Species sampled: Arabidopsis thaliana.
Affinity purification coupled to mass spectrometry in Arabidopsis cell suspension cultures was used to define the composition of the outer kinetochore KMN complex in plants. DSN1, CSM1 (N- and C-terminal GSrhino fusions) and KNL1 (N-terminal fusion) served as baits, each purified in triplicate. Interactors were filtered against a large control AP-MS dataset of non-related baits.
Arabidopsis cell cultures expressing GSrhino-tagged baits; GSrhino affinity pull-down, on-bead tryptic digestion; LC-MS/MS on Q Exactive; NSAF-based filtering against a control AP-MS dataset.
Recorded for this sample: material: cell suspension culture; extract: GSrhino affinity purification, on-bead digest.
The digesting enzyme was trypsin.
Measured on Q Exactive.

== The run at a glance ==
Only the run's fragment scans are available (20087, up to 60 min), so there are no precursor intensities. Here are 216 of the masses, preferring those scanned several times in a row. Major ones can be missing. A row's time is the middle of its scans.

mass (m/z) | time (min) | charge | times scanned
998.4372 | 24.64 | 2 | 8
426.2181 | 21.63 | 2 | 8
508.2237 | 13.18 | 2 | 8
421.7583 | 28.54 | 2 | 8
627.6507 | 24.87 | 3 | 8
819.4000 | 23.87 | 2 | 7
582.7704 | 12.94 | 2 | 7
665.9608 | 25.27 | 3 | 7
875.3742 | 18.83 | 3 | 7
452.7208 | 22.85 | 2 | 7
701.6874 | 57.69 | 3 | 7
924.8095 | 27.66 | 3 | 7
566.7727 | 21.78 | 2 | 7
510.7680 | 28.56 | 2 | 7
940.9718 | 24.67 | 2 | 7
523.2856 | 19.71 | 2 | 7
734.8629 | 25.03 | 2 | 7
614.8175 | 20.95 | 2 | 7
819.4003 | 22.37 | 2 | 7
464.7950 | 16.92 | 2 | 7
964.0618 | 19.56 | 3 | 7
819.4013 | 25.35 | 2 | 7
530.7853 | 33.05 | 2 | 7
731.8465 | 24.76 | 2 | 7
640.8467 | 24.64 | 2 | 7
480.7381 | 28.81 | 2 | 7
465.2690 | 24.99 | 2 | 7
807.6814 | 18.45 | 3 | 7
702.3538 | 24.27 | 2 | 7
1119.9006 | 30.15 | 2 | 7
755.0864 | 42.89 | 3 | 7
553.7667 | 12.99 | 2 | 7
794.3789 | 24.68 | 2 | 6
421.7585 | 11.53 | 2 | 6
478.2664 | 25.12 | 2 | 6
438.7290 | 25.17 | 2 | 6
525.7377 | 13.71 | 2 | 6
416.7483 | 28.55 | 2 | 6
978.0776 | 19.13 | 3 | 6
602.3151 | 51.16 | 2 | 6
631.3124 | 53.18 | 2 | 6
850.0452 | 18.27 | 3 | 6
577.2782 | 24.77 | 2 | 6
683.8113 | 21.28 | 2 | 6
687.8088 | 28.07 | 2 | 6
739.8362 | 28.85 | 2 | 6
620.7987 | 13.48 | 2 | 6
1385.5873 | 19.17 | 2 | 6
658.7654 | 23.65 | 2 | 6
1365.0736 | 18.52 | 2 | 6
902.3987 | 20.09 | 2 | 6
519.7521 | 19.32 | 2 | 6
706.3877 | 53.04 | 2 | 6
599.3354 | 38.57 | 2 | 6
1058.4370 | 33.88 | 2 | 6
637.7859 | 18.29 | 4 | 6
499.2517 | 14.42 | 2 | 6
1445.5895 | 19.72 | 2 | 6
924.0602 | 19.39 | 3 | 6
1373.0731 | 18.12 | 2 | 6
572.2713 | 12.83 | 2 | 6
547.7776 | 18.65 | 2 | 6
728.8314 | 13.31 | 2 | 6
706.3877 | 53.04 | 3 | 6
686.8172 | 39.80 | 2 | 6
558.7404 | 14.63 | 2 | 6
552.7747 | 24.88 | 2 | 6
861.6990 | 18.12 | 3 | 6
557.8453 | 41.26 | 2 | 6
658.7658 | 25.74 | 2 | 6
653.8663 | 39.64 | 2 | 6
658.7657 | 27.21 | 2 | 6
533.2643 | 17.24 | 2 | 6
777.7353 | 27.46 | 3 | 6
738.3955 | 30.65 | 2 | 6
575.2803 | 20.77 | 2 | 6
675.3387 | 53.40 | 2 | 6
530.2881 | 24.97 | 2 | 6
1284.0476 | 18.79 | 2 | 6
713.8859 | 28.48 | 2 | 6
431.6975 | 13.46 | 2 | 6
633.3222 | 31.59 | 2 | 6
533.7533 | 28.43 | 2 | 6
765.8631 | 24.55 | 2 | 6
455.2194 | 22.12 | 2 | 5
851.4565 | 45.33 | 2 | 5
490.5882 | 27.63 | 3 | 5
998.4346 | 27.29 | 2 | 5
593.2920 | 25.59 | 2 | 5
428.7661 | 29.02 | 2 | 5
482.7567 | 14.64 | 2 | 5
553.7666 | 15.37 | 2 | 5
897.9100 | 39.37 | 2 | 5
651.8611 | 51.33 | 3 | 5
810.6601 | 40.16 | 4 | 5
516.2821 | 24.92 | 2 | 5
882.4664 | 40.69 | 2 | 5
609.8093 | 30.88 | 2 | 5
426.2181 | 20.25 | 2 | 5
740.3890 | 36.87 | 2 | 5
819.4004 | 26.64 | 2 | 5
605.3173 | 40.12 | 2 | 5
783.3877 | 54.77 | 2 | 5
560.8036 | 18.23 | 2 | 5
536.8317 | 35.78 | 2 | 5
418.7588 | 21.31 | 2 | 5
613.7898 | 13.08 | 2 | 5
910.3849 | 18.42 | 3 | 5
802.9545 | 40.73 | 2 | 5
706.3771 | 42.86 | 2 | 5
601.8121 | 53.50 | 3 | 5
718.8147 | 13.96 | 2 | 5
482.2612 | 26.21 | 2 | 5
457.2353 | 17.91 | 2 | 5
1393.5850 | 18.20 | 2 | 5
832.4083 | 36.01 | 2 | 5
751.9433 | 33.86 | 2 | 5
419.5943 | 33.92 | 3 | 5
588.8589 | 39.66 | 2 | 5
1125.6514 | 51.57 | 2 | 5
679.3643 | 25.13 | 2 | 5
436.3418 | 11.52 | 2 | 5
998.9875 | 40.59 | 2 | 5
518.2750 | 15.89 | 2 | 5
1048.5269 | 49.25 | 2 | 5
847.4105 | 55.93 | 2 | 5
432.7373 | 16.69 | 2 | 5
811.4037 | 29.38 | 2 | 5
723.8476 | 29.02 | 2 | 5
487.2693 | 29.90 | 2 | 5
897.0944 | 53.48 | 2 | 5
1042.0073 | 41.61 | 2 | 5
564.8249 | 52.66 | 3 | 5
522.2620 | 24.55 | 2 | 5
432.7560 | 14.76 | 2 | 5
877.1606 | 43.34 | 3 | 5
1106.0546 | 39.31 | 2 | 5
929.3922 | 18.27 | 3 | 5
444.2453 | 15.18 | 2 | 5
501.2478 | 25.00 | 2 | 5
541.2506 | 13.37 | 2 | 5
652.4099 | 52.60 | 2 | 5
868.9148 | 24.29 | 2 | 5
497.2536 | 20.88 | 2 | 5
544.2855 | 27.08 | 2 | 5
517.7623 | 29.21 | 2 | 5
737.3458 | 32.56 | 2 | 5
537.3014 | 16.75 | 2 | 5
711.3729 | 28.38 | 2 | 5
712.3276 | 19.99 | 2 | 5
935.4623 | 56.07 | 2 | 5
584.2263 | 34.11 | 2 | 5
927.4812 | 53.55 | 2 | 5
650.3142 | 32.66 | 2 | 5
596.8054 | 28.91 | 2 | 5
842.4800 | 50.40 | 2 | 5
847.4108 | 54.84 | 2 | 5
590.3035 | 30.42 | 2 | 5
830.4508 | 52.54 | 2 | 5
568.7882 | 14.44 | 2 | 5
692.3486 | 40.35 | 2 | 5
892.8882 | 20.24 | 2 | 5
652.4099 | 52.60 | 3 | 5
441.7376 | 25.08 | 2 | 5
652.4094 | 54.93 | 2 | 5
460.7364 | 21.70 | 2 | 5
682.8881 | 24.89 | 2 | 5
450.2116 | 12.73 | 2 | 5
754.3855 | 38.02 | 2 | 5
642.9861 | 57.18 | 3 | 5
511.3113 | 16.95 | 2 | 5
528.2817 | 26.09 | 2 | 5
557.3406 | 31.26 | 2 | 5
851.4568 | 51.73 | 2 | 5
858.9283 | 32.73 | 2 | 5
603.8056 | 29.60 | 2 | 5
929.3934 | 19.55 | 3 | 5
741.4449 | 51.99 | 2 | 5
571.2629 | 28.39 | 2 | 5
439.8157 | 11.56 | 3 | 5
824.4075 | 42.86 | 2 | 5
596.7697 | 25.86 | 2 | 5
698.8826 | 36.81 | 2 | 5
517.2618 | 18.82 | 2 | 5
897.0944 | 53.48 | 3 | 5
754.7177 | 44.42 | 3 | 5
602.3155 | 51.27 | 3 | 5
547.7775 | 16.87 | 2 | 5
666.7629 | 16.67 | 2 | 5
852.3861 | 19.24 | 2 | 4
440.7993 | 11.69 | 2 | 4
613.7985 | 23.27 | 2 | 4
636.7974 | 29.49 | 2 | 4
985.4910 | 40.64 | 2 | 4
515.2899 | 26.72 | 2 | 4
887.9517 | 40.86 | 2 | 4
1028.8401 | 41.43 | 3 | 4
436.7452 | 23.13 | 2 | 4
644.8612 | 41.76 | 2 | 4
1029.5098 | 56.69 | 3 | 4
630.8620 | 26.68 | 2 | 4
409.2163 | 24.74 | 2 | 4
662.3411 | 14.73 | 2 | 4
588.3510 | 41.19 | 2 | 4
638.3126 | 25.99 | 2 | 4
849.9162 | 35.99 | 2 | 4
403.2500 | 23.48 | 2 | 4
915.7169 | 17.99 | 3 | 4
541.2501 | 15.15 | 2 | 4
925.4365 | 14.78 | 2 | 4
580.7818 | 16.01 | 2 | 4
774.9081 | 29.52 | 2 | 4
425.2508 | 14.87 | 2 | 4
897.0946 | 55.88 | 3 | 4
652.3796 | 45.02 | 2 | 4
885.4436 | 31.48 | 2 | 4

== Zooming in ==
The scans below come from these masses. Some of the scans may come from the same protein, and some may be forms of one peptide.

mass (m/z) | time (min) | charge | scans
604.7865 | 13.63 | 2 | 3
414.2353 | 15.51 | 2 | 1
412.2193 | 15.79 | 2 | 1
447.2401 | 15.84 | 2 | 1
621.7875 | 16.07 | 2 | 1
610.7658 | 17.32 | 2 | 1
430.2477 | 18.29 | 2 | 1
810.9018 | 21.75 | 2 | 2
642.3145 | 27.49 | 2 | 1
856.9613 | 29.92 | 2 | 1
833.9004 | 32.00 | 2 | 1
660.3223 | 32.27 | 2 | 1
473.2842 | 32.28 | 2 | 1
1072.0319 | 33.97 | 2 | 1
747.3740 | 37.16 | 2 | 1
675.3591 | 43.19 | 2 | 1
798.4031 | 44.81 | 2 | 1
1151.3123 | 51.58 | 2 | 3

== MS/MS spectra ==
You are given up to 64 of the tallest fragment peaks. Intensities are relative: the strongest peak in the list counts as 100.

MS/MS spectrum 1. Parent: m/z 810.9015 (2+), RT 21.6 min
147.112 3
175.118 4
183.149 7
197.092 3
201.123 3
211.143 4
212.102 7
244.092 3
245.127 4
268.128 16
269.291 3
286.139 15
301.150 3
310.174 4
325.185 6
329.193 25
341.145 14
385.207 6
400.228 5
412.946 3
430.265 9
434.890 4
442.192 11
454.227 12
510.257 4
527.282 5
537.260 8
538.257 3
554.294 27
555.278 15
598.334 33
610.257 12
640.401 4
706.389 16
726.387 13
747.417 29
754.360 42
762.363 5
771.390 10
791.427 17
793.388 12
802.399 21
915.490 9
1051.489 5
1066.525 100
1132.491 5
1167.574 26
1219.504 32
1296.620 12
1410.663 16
What it could be: {"LPNETPNEQPTAPGR": "firm"}
From: Translation initiation factor 3 N-terminal domain-containing protein (C24_LOCUS3374, A0A5S9WNK7)
Fragment assignments: y1 175.118 | a2 183.149 | b2 211.143 | int PN 212.102 | int NE 244.092 | b3 325.185 | y3 329.193 | int PNE 341.145 | y4 400.228 | int PNET 442.192 | b4 454.227 | a5 527.282 | b5-H2O 537.260 | b5-NH3 538.257 | b5 555.278 | y6 598.334 | y7 726.387 | y14^2 754.360 | prec-NH3^2 802.399 | y10 1066.525 | y11 1167.574 | y12 1296.620 | y13 1410.663

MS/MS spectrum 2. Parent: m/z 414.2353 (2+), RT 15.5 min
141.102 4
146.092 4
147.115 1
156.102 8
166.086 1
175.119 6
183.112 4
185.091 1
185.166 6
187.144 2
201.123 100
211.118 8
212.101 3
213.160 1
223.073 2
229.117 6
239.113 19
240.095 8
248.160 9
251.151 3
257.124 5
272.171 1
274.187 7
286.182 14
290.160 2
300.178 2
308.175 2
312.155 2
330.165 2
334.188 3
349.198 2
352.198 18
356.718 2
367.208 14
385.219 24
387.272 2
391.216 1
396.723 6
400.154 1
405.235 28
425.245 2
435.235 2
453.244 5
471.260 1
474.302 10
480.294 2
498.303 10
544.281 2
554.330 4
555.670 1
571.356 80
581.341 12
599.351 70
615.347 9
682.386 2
What it could be: {"DITIHTK": "firm"}
From: ATP-dependent Clp protease proteolytic subunit 2, mitochondrial (CLPP2, Q9FN42)
Fragment assignments: y1 147.115 | a2 201.123 | int HT-CO 211.118 | b2 229.117 | int HT 239.113 | y2 248.160 | int IH 251.151 | y5^2 300.178 | b3-H2O 312.155 | b3 330.165 | int TIH-H2O 334.188 | int TIH 352.198 | y6^2 356.718 | y3-H2O 367.208 | y3 385.219 | int TIHT 453.244 | y4-H2O 480.294 | y4 498.303 | y5-H2O 581.341 | y5 599.351

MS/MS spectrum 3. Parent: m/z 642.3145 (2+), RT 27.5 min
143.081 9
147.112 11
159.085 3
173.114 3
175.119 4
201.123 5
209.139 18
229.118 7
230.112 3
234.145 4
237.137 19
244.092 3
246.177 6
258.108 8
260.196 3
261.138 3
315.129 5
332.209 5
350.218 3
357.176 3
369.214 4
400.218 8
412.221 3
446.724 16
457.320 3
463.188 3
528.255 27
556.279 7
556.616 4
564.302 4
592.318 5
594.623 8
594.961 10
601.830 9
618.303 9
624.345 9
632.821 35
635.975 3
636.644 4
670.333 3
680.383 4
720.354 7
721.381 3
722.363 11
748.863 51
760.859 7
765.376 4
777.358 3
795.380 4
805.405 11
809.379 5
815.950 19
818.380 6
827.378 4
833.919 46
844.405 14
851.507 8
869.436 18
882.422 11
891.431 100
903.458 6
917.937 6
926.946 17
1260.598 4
What it could be: no peptide assigned

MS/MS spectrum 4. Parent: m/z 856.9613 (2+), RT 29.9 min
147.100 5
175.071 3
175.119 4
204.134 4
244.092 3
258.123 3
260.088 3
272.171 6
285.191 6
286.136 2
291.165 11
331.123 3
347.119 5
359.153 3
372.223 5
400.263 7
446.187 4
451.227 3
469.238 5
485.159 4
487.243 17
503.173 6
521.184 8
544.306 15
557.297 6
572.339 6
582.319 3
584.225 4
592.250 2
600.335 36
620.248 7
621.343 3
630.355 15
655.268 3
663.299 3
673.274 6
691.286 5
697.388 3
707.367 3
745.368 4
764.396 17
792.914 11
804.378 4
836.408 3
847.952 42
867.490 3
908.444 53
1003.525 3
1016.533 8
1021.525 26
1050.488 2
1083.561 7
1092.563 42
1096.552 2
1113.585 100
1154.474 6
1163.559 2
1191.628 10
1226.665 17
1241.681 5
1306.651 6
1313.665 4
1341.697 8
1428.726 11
What it could be: {"KGVSDLPGLTDTEKPR": "firm"}
From: Small ribosomal subunit protein eS6y (RPS6B, P51430)
Fragment assignments: y1 175.119 | y2 272.171 | b3 285.191 | int GVSD 359.153 | b4 372.223 | y3 400.263 | b5-H2O 469.238 | b5 487.243 | y10^2 557.297 | a6 572.339 | b6-H2O 582.319 | b6 600.335 | y5 630.355 | b7 697.388 | y14^2 764.396 | y15^2 792.914 | prec-H2O^2 847.952 | b9 867.490 | y9 1016.533 | b11 1083.561 | y10-NH3 1096.552 | y10 1113.585 | y11 1226.665 | b13 1313.665 | y12 1341.697 | y13 1428.726

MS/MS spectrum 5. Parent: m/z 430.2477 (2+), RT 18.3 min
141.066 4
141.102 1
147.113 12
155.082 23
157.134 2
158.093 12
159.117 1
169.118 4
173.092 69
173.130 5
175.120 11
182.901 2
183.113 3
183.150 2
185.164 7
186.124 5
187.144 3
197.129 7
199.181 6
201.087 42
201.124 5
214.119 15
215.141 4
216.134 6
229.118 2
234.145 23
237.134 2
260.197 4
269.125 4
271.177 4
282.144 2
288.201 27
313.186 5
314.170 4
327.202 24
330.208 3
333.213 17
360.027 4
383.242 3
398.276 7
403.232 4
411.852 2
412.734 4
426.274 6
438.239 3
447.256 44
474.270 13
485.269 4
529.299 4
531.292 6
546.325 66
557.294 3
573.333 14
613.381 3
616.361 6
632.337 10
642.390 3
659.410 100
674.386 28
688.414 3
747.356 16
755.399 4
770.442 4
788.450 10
What it could be: {"AEIVNVSK": "firm"}
From: Mutator-like transposase (A0MEP6)
Fragment assignments: y1 147.113 | a2 173.092 | int VN-CO 186.124 | b2 201.087 | int VN 214.119 | y2-H2O 216.134 | y2 234.145 | int VNV 313.186 | b3 314.170 | int IVN 327.202 | y6^2 330.208 | y3 333.213 | int IVNV 426.274 | y4 447.256 | y5-NH3 529.299 | y5 546.325 | y6 659.410 | y7-H2O 770.442 | y7 788.450

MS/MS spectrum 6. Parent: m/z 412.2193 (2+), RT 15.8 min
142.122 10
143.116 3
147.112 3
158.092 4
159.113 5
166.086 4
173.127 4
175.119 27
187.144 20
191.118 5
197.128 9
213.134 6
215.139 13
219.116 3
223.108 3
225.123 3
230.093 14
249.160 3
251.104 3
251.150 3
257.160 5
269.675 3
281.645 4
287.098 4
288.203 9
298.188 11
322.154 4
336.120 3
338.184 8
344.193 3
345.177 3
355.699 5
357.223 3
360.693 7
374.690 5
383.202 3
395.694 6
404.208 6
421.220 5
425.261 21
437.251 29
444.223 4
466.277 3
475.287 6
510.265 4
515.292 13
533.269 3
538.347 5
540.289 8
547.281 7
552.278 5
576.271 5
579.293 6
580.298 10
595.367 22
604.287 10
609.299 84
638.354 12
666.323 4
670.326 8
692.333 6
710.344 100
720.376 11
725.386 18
What it could be: {"ITGDYVR": "firm"}
From: Translation initiation factor 3 N-terminal domain-containing protein (C24_LOCUS3374, A0A5S9WNK7)
Fragment assignments: y1-NH3 158.092 | y1 175.119 | a2 187.144 | b2-H2O 197.128 | b2 215.139 | y2-NH3 257.160 | int GDY 336.120 | y3 437.251 | y4 552.278 | y5 609.299 | y6-H2O 692.333 | y6 710.344

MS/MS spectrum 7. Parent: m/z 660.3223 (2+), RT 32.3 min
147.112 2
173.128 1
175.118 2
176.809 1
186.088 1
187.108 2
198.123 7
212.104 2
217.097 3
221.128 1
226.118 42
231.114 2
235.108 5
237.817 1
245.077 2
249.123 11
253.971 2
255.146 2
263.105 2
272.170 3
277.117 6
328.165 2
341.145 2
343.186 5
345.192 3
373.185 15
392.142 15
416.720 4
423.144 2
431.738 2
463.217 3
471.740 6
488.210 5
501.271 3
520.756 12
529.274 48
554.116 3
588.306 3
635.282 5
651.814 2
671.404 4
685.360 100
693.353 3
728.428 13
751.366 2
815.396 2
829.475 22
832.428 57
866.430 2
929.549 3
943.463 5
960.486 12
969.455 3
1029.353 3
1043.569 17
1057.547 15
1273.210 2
What it could be: {"FDPQFPSQTPR": "firm"}
From: Translation initiation factor 3 N-terminal domain-containing protein (C24_LOCUS3374, A0A5S9WNK7)
Fragment assignments: y1 175.118 | int PQ-CO 198.123 | int PQ 226.118 | a2 235.108 | y2-NH3 255.146 | b2 263.105 | y2 272.170 | int DPQ 341.145 | y6^2 343.186 | int PQF 373.185 | y7^2 416.720 | y8-H2O^2 471.740 | b4 488.210 | y4 501.271 | y9-NH3^2 520.756 | y9^2 529.274 | y5 588.306 | b5 635.282 | prec-NH3^2 651.814 | y6 685.360 | y7-NH3 815.396 | y7 832.428 | y8-NH3 943.463 | y8 960.486 | y9 1057.547

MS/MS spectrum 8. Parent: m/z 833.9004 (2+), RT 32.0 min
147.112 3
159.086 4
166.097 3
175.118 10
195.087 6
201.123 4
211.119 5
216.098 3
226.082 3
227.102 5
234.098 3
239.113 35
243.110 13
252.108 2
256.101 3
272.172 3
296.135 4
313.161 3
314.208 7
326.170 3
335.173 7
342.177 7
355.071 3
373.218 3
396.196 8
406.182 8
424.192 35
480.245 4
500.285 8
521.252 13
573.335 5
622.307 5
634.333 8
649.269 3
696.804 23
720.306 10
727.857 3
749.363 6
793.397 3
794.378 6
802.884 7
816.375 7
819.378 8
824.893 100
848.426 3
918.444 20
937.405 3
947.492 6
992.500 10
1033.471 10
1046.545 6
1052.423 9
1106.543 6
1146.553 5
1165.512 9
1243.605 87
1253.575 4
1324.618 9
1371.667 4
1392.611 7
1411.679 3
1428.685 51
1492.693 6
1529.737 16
What it could be: {"HTGQPLDVVANNMDR": "firm"}
From: ATP-dependent Clp protease proteolytic subunit 2, mitochondrial (CLPP2, Q9FN42)
Fragment assignments: y1 175.118 | a2 211.119 | b2 239.113 | b3 296.135 | int PLD 326.170 | a4 396.196 | b4-H2O 406.182 | b4 424.192 | b5 521.252 | y11^2 622.307 | b6 634.333 | y5 649.269 | y6 720.306 | b7 749.363 | y7 819.378 | prec-H2O^2 824.893 | b8 848.426 | y8 918.444 | b9 947.492 | y9 1033.471 | y10 1146.553 | y11 1243.605 | y12 1371.667 | y13 1428.685 | b14 1492.693 | y14 1529.737

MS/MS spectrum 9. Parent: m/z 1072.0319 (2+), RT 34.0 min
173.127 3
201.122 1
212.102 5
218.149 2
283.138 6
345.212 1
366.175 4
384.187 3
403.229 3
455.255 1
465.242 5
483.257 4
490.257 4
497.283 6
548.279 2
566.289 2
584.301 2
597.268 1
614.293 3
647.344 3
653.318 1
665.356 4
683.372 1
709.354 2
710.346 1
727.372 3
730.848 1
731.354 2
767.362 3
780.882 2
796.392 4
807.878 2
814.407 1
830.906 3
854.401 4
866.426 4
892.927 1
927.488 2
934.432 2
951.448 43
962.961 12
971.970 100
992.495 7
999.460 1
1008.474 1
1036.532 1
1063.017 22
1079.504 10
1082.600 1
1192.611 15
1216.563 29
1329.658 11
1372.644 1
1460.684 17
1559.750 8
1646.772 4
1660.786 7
What it could be: {"SLPNATVMIHQPSGGYSGQAK": "firm"}
From: ATP-dependent Clp protease proteolytic subunit 2, mitochondrial (CLPP2, Q9FN42)
Fragment assignments: a2 173.127 | b2 201.122 | int PN 212.102 | y2 218.149 | int PNA 283.138 | int PNAT 384.187 | y4 403.229 | b5-H2O 465.242 | b5 483.257 | y5 490.257 | b6-H2O 566.289 | b6 584.301 | int PNATVM 614.293 | y6 653.318 | b7-H2O 665.356 | b7 683.372 | y7 710.346 | y14^2 730.848 | y14^2 isotope 731.354 | y8 767.362 | b8-H2O 796.392 | b8 814.407 | y16^2 830.906 | y9 854.401 | y17^2 866.426 | b9 927.488 | y10-NH3 934.432 | y10 951.448 | y19-H2O^2 962.961 | y19^2 971.970 | prec-H2O^2 1063.017 | y11 1079.504 | b11 1192.611 | y12 1216.563 | y13 1329.658 | y14 1460.684 | y15 1559.750 | y16 1660.786

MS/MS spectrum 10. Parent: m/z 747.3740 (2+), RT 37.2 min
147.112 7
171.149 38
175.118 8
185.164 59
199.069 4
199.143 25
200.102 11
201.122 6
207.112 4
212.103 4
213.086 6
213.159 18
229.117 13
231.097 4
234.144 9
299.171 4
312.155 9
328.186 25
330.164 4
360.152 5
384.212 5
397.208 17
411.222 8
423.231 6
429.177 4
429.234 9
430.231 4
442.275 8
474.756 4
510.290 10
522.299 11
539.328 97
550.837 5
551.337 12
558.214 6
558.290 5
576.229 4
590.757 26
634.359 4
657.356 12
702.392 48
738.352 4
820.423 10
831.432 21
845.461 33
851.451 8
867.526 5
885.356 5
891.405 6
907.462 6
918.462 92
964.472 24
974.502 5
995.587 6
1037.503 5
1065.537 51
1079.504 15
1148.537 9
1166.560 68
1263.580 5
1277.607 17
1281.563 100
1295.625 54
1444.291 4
What it could be: {"VLDEDAYVEAIEK": "tentative"}
From: DGCR14-like protein (F17A17.13, Q9S7V6), if the peptide is right
Fragment assignments: y1 147.112 | a2 185.164 | b2 213.159 | b3 328.186 | y7 851.451 | y9 1037.503 | y10-H2O 1148.537 | y10 1166.560 | y11-H2O 1263.580 | y11 1281.563

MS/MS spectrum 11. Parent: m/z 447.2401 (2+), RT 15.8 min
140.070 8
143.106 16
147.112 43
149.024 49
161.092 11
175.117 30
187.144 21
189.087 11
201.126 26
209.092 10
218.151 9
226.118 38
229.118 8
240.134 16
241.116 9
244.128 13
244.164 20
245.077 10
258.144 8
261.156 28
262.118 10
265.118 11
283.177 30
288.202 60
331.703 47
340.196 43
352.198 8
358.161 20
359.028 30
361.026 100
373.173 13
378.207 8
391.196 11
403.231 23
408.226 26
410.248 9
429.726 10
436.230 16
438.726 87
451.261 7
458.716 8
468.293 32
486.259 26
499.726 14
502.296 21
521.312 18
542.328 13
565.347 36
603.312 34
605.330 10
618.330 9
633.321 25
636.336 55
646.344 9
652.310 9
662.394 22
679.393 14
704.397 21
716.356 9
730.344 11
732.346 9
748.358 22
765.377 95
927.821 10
What it could be: {"KEDIFNK": "firm"}
From: S5 DRBM domain-containing protein (At1g64880, A0A178WD24)
Fragment assignments: y1 147.112 | b2-H2O 240.134 | b2-NH3 241.116 | y2-NH3 244.128 | b2 258.144 | y2 261.156 | int EDI 358.161 | b3 373.173 | y3-NH3 391.196 | y3 408.226 | prec-NH3^2 438.726 | b4 486.259 | y4 521.312 | a5 605.330 | y5-H2O 618.330 | b5 633.321 | y5 636.336 | b6-NH3 730.344 | y6-NH3 748.358 | y6 765.377

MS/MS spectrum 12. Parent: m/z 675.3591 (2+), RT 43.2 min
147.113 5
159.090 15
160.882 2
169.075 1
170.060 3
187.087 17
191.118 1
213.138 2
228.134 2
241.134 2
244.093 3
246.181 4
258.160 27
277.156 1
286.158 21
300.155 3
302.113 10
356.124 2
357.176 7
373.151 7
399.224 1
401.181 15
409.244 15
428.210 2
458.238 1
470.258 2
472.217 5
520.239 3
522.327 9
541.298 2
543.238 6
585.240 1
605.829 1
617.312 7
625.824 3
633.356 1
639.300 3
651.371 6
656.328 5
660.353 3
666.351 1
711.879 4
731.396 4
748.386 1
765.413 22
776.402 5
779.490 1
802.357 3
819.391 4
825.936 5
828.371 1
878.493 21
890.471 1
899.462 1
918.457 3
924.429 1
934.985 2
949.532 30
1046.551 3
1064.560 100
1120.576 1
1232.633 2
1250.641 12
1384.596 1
What it could be: {"VWDALNELYVK": "firm"}
From: ATP-dependent Clp protease proteolytic subunit 2, mitochondrial (CLPP2, Q9FN42)
Fragment assignments: y1 147.113 | imm(W) 159.090 | int LN 228.134 | int NE 244.093 | y2 246.181 | a2 258.160 | int LY 277.156 | int DAL 300.155 | int WD 302.113 | int LNE 357.176 | int WDA 373.151 | b3 401.181 | y3 409.244 | int ALNE 428.210 | int LNEL 470.258 | b4 472.217 | int NELY 520.239 | y4 522.327 | y10-NH3^2 617.312 | y10^2 625.824 | y5-H2O 633.356 | y5 651.371 | prec-H2O^2 666.351 | y6-NH3 748.386 | y6 765.413 | y7 878.493 | y8 949.532 | y9-H2O 1046.551 | y9 1064.560 | y10-H2O 1232.633 | y10 1250.641

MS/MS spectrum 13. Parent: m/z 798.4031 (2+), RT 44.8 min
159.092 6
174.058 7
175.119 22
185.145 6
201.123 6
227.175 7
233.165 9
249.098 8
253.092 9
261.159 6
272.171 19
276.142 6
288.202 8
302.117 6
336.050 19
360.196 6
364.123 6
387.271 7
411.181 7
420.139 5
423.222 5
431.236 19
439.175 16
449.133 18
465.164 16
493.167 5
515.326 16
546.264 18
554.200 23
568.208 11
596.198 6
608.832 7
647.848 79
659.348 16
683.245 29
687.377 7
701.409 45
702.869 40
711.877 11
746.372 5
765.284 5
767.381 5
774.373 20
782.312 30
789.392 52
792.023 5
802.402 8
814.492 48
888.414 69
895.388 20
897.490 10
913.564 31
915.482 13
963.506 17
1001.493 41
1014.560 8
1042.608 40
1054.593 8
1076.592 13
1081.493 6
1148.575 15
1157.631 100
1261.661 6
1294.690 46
What it could be: {"(+42.01)-MQHDEVIWQVIR": "firm"}
From: Protein MAK16 homolog (At1g23280, F4I4Q1)
Fragment assignments: imm(W) 159.092 | b1 174.058 | y1 175.119 | int HD 253.092 | y2 288.202 | b2 302.117 | y3 387.271 | a3 411.181 | b3 439.175 | y4 515.326 | b4 554.200 | y10^2 647.848 | b5 683.245 | y5 701.409 | y11-H2O^2 702.869 | y11^2 711.877 | b6-NH3 765.284 | b6 782.312 | prec-H2O^2 789.392 | y6 814.492 | y7 913.564 | y8 1042.608 | y9 1157.631 | y10 1294.690

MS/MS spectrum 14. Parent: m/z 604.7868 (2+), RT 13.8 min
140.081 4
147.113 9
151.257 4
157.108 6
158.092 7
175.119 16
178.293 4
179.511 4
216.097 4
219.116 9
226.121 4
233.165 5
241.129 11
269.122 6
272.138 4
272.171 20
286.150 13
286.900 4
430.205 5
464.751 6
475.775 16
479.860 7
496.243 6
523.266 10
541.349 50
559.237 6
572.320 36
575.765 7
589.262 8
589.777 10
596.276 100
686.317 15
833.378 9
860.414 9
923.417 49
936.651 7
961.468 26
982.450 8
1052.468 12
What it could be: {"REPSSEFSGGR": "firm"}
From: Translation initiation factor 3 N-terminal domain-containing protein (C24_LOCUS3374, A0A5S9WNK7)
Fragment assignments: y1-H2O 157.108 | y1-NH3 158.092 | y1 175.119 | b2-NH3 269.122 | y3-NH3 272.138 | b2 286.150 | y5 523.266 | prec-NH3^2 596.276 | b6 686.317 | b7 833.378 | y9 923.417 | y10 1052.468

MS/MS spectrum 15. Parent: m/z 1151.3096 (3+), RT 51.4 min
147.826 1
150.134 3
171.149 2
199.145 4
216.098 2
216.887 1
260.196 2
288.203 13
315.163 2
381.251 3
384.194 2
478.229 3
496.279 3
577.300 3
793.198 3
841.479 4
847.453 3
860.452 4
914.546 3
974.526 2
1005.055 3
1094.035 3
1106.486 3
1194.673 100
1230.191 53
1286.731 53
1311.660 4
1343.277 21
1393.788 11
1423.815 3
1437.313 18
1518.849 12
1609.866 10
What it could be: no reliable match

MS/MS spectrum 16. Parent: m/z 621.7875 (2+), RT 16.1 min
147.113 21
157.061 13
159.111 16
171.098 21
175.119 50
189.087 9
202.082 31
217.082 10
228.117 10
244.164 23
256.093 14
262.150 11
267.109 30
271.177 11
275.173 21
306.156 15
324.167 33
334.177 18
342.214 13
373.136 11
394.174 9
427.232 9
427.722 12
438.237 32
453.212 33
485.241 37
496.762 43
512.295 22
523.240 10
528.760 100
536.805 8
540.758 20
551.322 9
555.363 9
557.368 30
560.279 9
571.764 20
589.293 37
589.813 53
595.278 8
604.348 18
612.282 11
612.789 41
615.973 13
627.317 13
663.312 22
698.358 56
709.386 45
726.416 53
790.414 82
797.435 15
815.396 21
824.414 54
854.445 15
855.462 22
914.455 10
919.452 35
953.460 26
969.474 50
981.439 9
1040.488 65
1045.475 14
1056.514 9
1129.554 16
What it could be: {"GSEN(+0.98)GVADHLSR": "firm"}
From: F28H19.8 protein (F28H19.8, Q9MAR5)
Fragment assignments: y1 175.119 | b3-H2O 256.093 | y2 262.150 | y8^2 427.722 | int DHLS 453.212 | y9^2 485.241 | y4 512.295 | y10-H2O^2 540.758 | prec-H2O^2 612.789 | y5 627.317 | y6 698.358 | y7 797.435 | y8 854.445 | y9 969.474 | b10 981.439

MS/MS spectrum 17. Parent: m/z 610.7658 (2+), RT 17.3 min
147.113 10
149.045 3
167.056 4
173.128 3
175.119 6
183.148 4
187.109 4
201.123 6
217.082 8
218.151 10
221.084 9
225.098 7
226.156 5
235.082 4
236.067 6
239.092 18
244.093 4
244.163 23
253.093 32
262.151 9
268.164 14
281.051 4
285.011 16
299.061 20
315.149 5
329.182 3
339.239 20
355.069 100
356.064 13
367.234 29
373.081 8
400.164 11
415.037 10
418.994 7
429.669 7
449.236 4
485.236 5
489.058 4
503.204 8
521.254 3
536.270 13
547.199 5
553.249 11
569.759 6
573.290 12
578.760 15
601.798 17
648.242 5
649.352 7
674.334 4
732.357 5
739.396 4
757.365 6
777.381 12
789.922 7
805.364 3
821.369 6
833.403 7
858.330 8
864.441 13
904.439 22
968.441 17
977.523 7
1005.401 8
What it could be: {"DHFM(+15.99)TPEEAK": "firm"}
From: ATP-dependent Clp protease proteolytic subunit 2, mitochondrial (CLPP2, Q9FN42)
Fragment assignments: y1 147.113 | y2-NH3 201.123 | y2 218.151 | a2 225.098 | b2-H2O 235.082 | b2 253.093 | y3-H2O 329.182 | b3 400.164 | y9-CH4SO^2 521.254 | b4 547.199 | y9^2 553.249 | y5 573.290 | b5 648.242 | y6 674.334 | y7 821.369 | y8-CH4SO 904.439 | y8 968.441
Probable second peptide in the scan: QDISQISSNTK/2 at m/z 610.81, with b2 244.093 | y4 449.236 | y5 536.270 | y6 649.352 | y8 864.441 | y9 977.523

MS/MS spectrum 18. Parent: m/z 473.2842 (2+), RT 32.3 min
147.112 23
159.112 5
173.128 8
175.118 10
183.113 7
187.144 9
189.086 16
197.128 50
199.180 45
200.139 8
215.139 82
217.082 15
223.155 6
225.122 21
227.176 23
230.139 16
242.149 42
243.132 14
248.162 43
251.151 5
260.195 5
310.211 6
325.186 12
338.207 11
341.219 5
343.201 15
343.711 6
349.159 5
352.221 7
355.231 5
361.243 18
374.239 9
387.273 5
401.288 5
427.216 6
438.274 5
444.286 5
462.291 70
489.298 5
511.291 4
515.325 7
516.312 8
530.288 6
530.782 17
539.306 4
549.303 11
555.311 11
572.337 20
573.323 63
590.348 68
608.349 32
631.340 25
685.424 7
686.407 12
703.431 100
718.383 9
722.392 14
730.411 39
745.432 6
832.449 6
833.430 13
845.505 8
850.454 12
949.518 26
What it could be: {"ELLQTLTK": "firm"}
From: S5 DRBM domain-containing protein (At1g64880, A0A178WD24)
Fragment assignments: y1 147.112 | int LL-CO 199.180 | a2 215.139 | b2-H2O 225.122 | int LL 227.176 | int LQ 242.149 | b2 243.132 | y2 248.162 | b3-H2O 338.207 | y6-NH3^2 343.711 | y6^2 352.221 | int LLQ 355.231 | y3 361.243 | y4-H2O 444.286 | y4 462.291 | y5-H2O 572.337 | y5-NH3 573.323 | y5 590.348 | y6-H2O 685.424 | y6-NH3 686.407 | y6 703.431

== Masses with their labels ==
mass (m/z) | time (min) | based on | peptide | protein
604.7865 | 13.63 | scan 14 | REPSSEFSGGR | Translation initiation factor 3 N-terminal domain-containing protein (A0A5S9WNK7)
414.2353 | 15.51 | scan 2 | DITIHTK | CLPP2
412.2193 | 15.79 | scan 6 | ITGDYVR | Translation initiation factor 3 N-terminal domain-containing protein (A0A5S9WNK7)
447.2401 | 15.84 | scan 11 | KEDIFNK | S5 DRBM domain-containing protein (A0A178WD24)
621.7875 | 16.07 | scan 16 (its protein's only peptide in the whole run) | GSEN(+0.98)GVADHLSR | F28H19.8 (rests on one peptide)
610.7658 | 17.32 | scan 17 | DHFM(+15.99)TPEEAK | CLPP2
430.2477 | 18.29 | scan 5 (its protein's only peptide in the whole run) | AEIVNVSK | Mutator-like transposase (A0MEP6) (rests on one peptide)
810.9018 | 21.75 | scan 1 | LPNETPNEQPTAPGR | Translation initiation factor 3 N-terminal domain-containing protein (A0A5S9WNK7)
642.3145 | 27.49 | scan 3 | unlabelled | -
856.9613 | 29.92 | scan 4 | KGVSDLPGLTDTEKPR | RPS6B
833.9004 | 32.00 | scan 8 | HTGQPLDVVANNMDR | CLPP2
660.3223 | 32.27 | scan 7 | FDPQFPSQTPR | Translation initiation factor 3 N-terminal domain-containing protein (A0A5S9WNK7)
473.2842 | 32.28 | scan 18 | ELLQTLTK | S5 DRBM domain-containing protein (A0A178WD24)
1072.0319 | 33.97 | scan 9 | SLPNATVMIHQPSGGYSGQAK | CLPP2
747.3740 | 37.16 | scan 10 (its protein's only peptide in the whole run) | VLDEDAYVEAIEK (only a guess) | F17A17.13, if the peptide is right (rests on one peptide)
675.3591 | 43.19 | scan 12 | VWDALNELYVK | CLPP2
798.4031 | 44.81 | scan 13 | (+42.01)-MQHDEVIWQVIR | Protein MAK16 homolog (F4I4Q1)
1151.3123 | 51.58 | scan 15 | unlabelled | -

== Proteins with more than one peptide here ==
- Scans 1, 6, 7 and 14: 4 peptides of Translation initiation factor 3 N-terminal domain-containing protein (C24_LOCUS3374, A0A5S9WNK7). These scans cover residues 90-96, 320-330, 389-399 and 489-503 of its 520 residues.
- Scans 2, 8, 9, 12 and 17: 5 peptides of ATP-dependent Clp protease proteolytic subunit 2, mitochondrial (CLPP2, Q9FN42). These scans cover residues 143-170 and 175-210 of its 241 residues.
- Scans 11 and 18: 2 peptides of S5 DRBM domain-containing protein (At1g64880, A0A178WD24). These scans cover residues 161-167 and 174-181 of its 515 residues.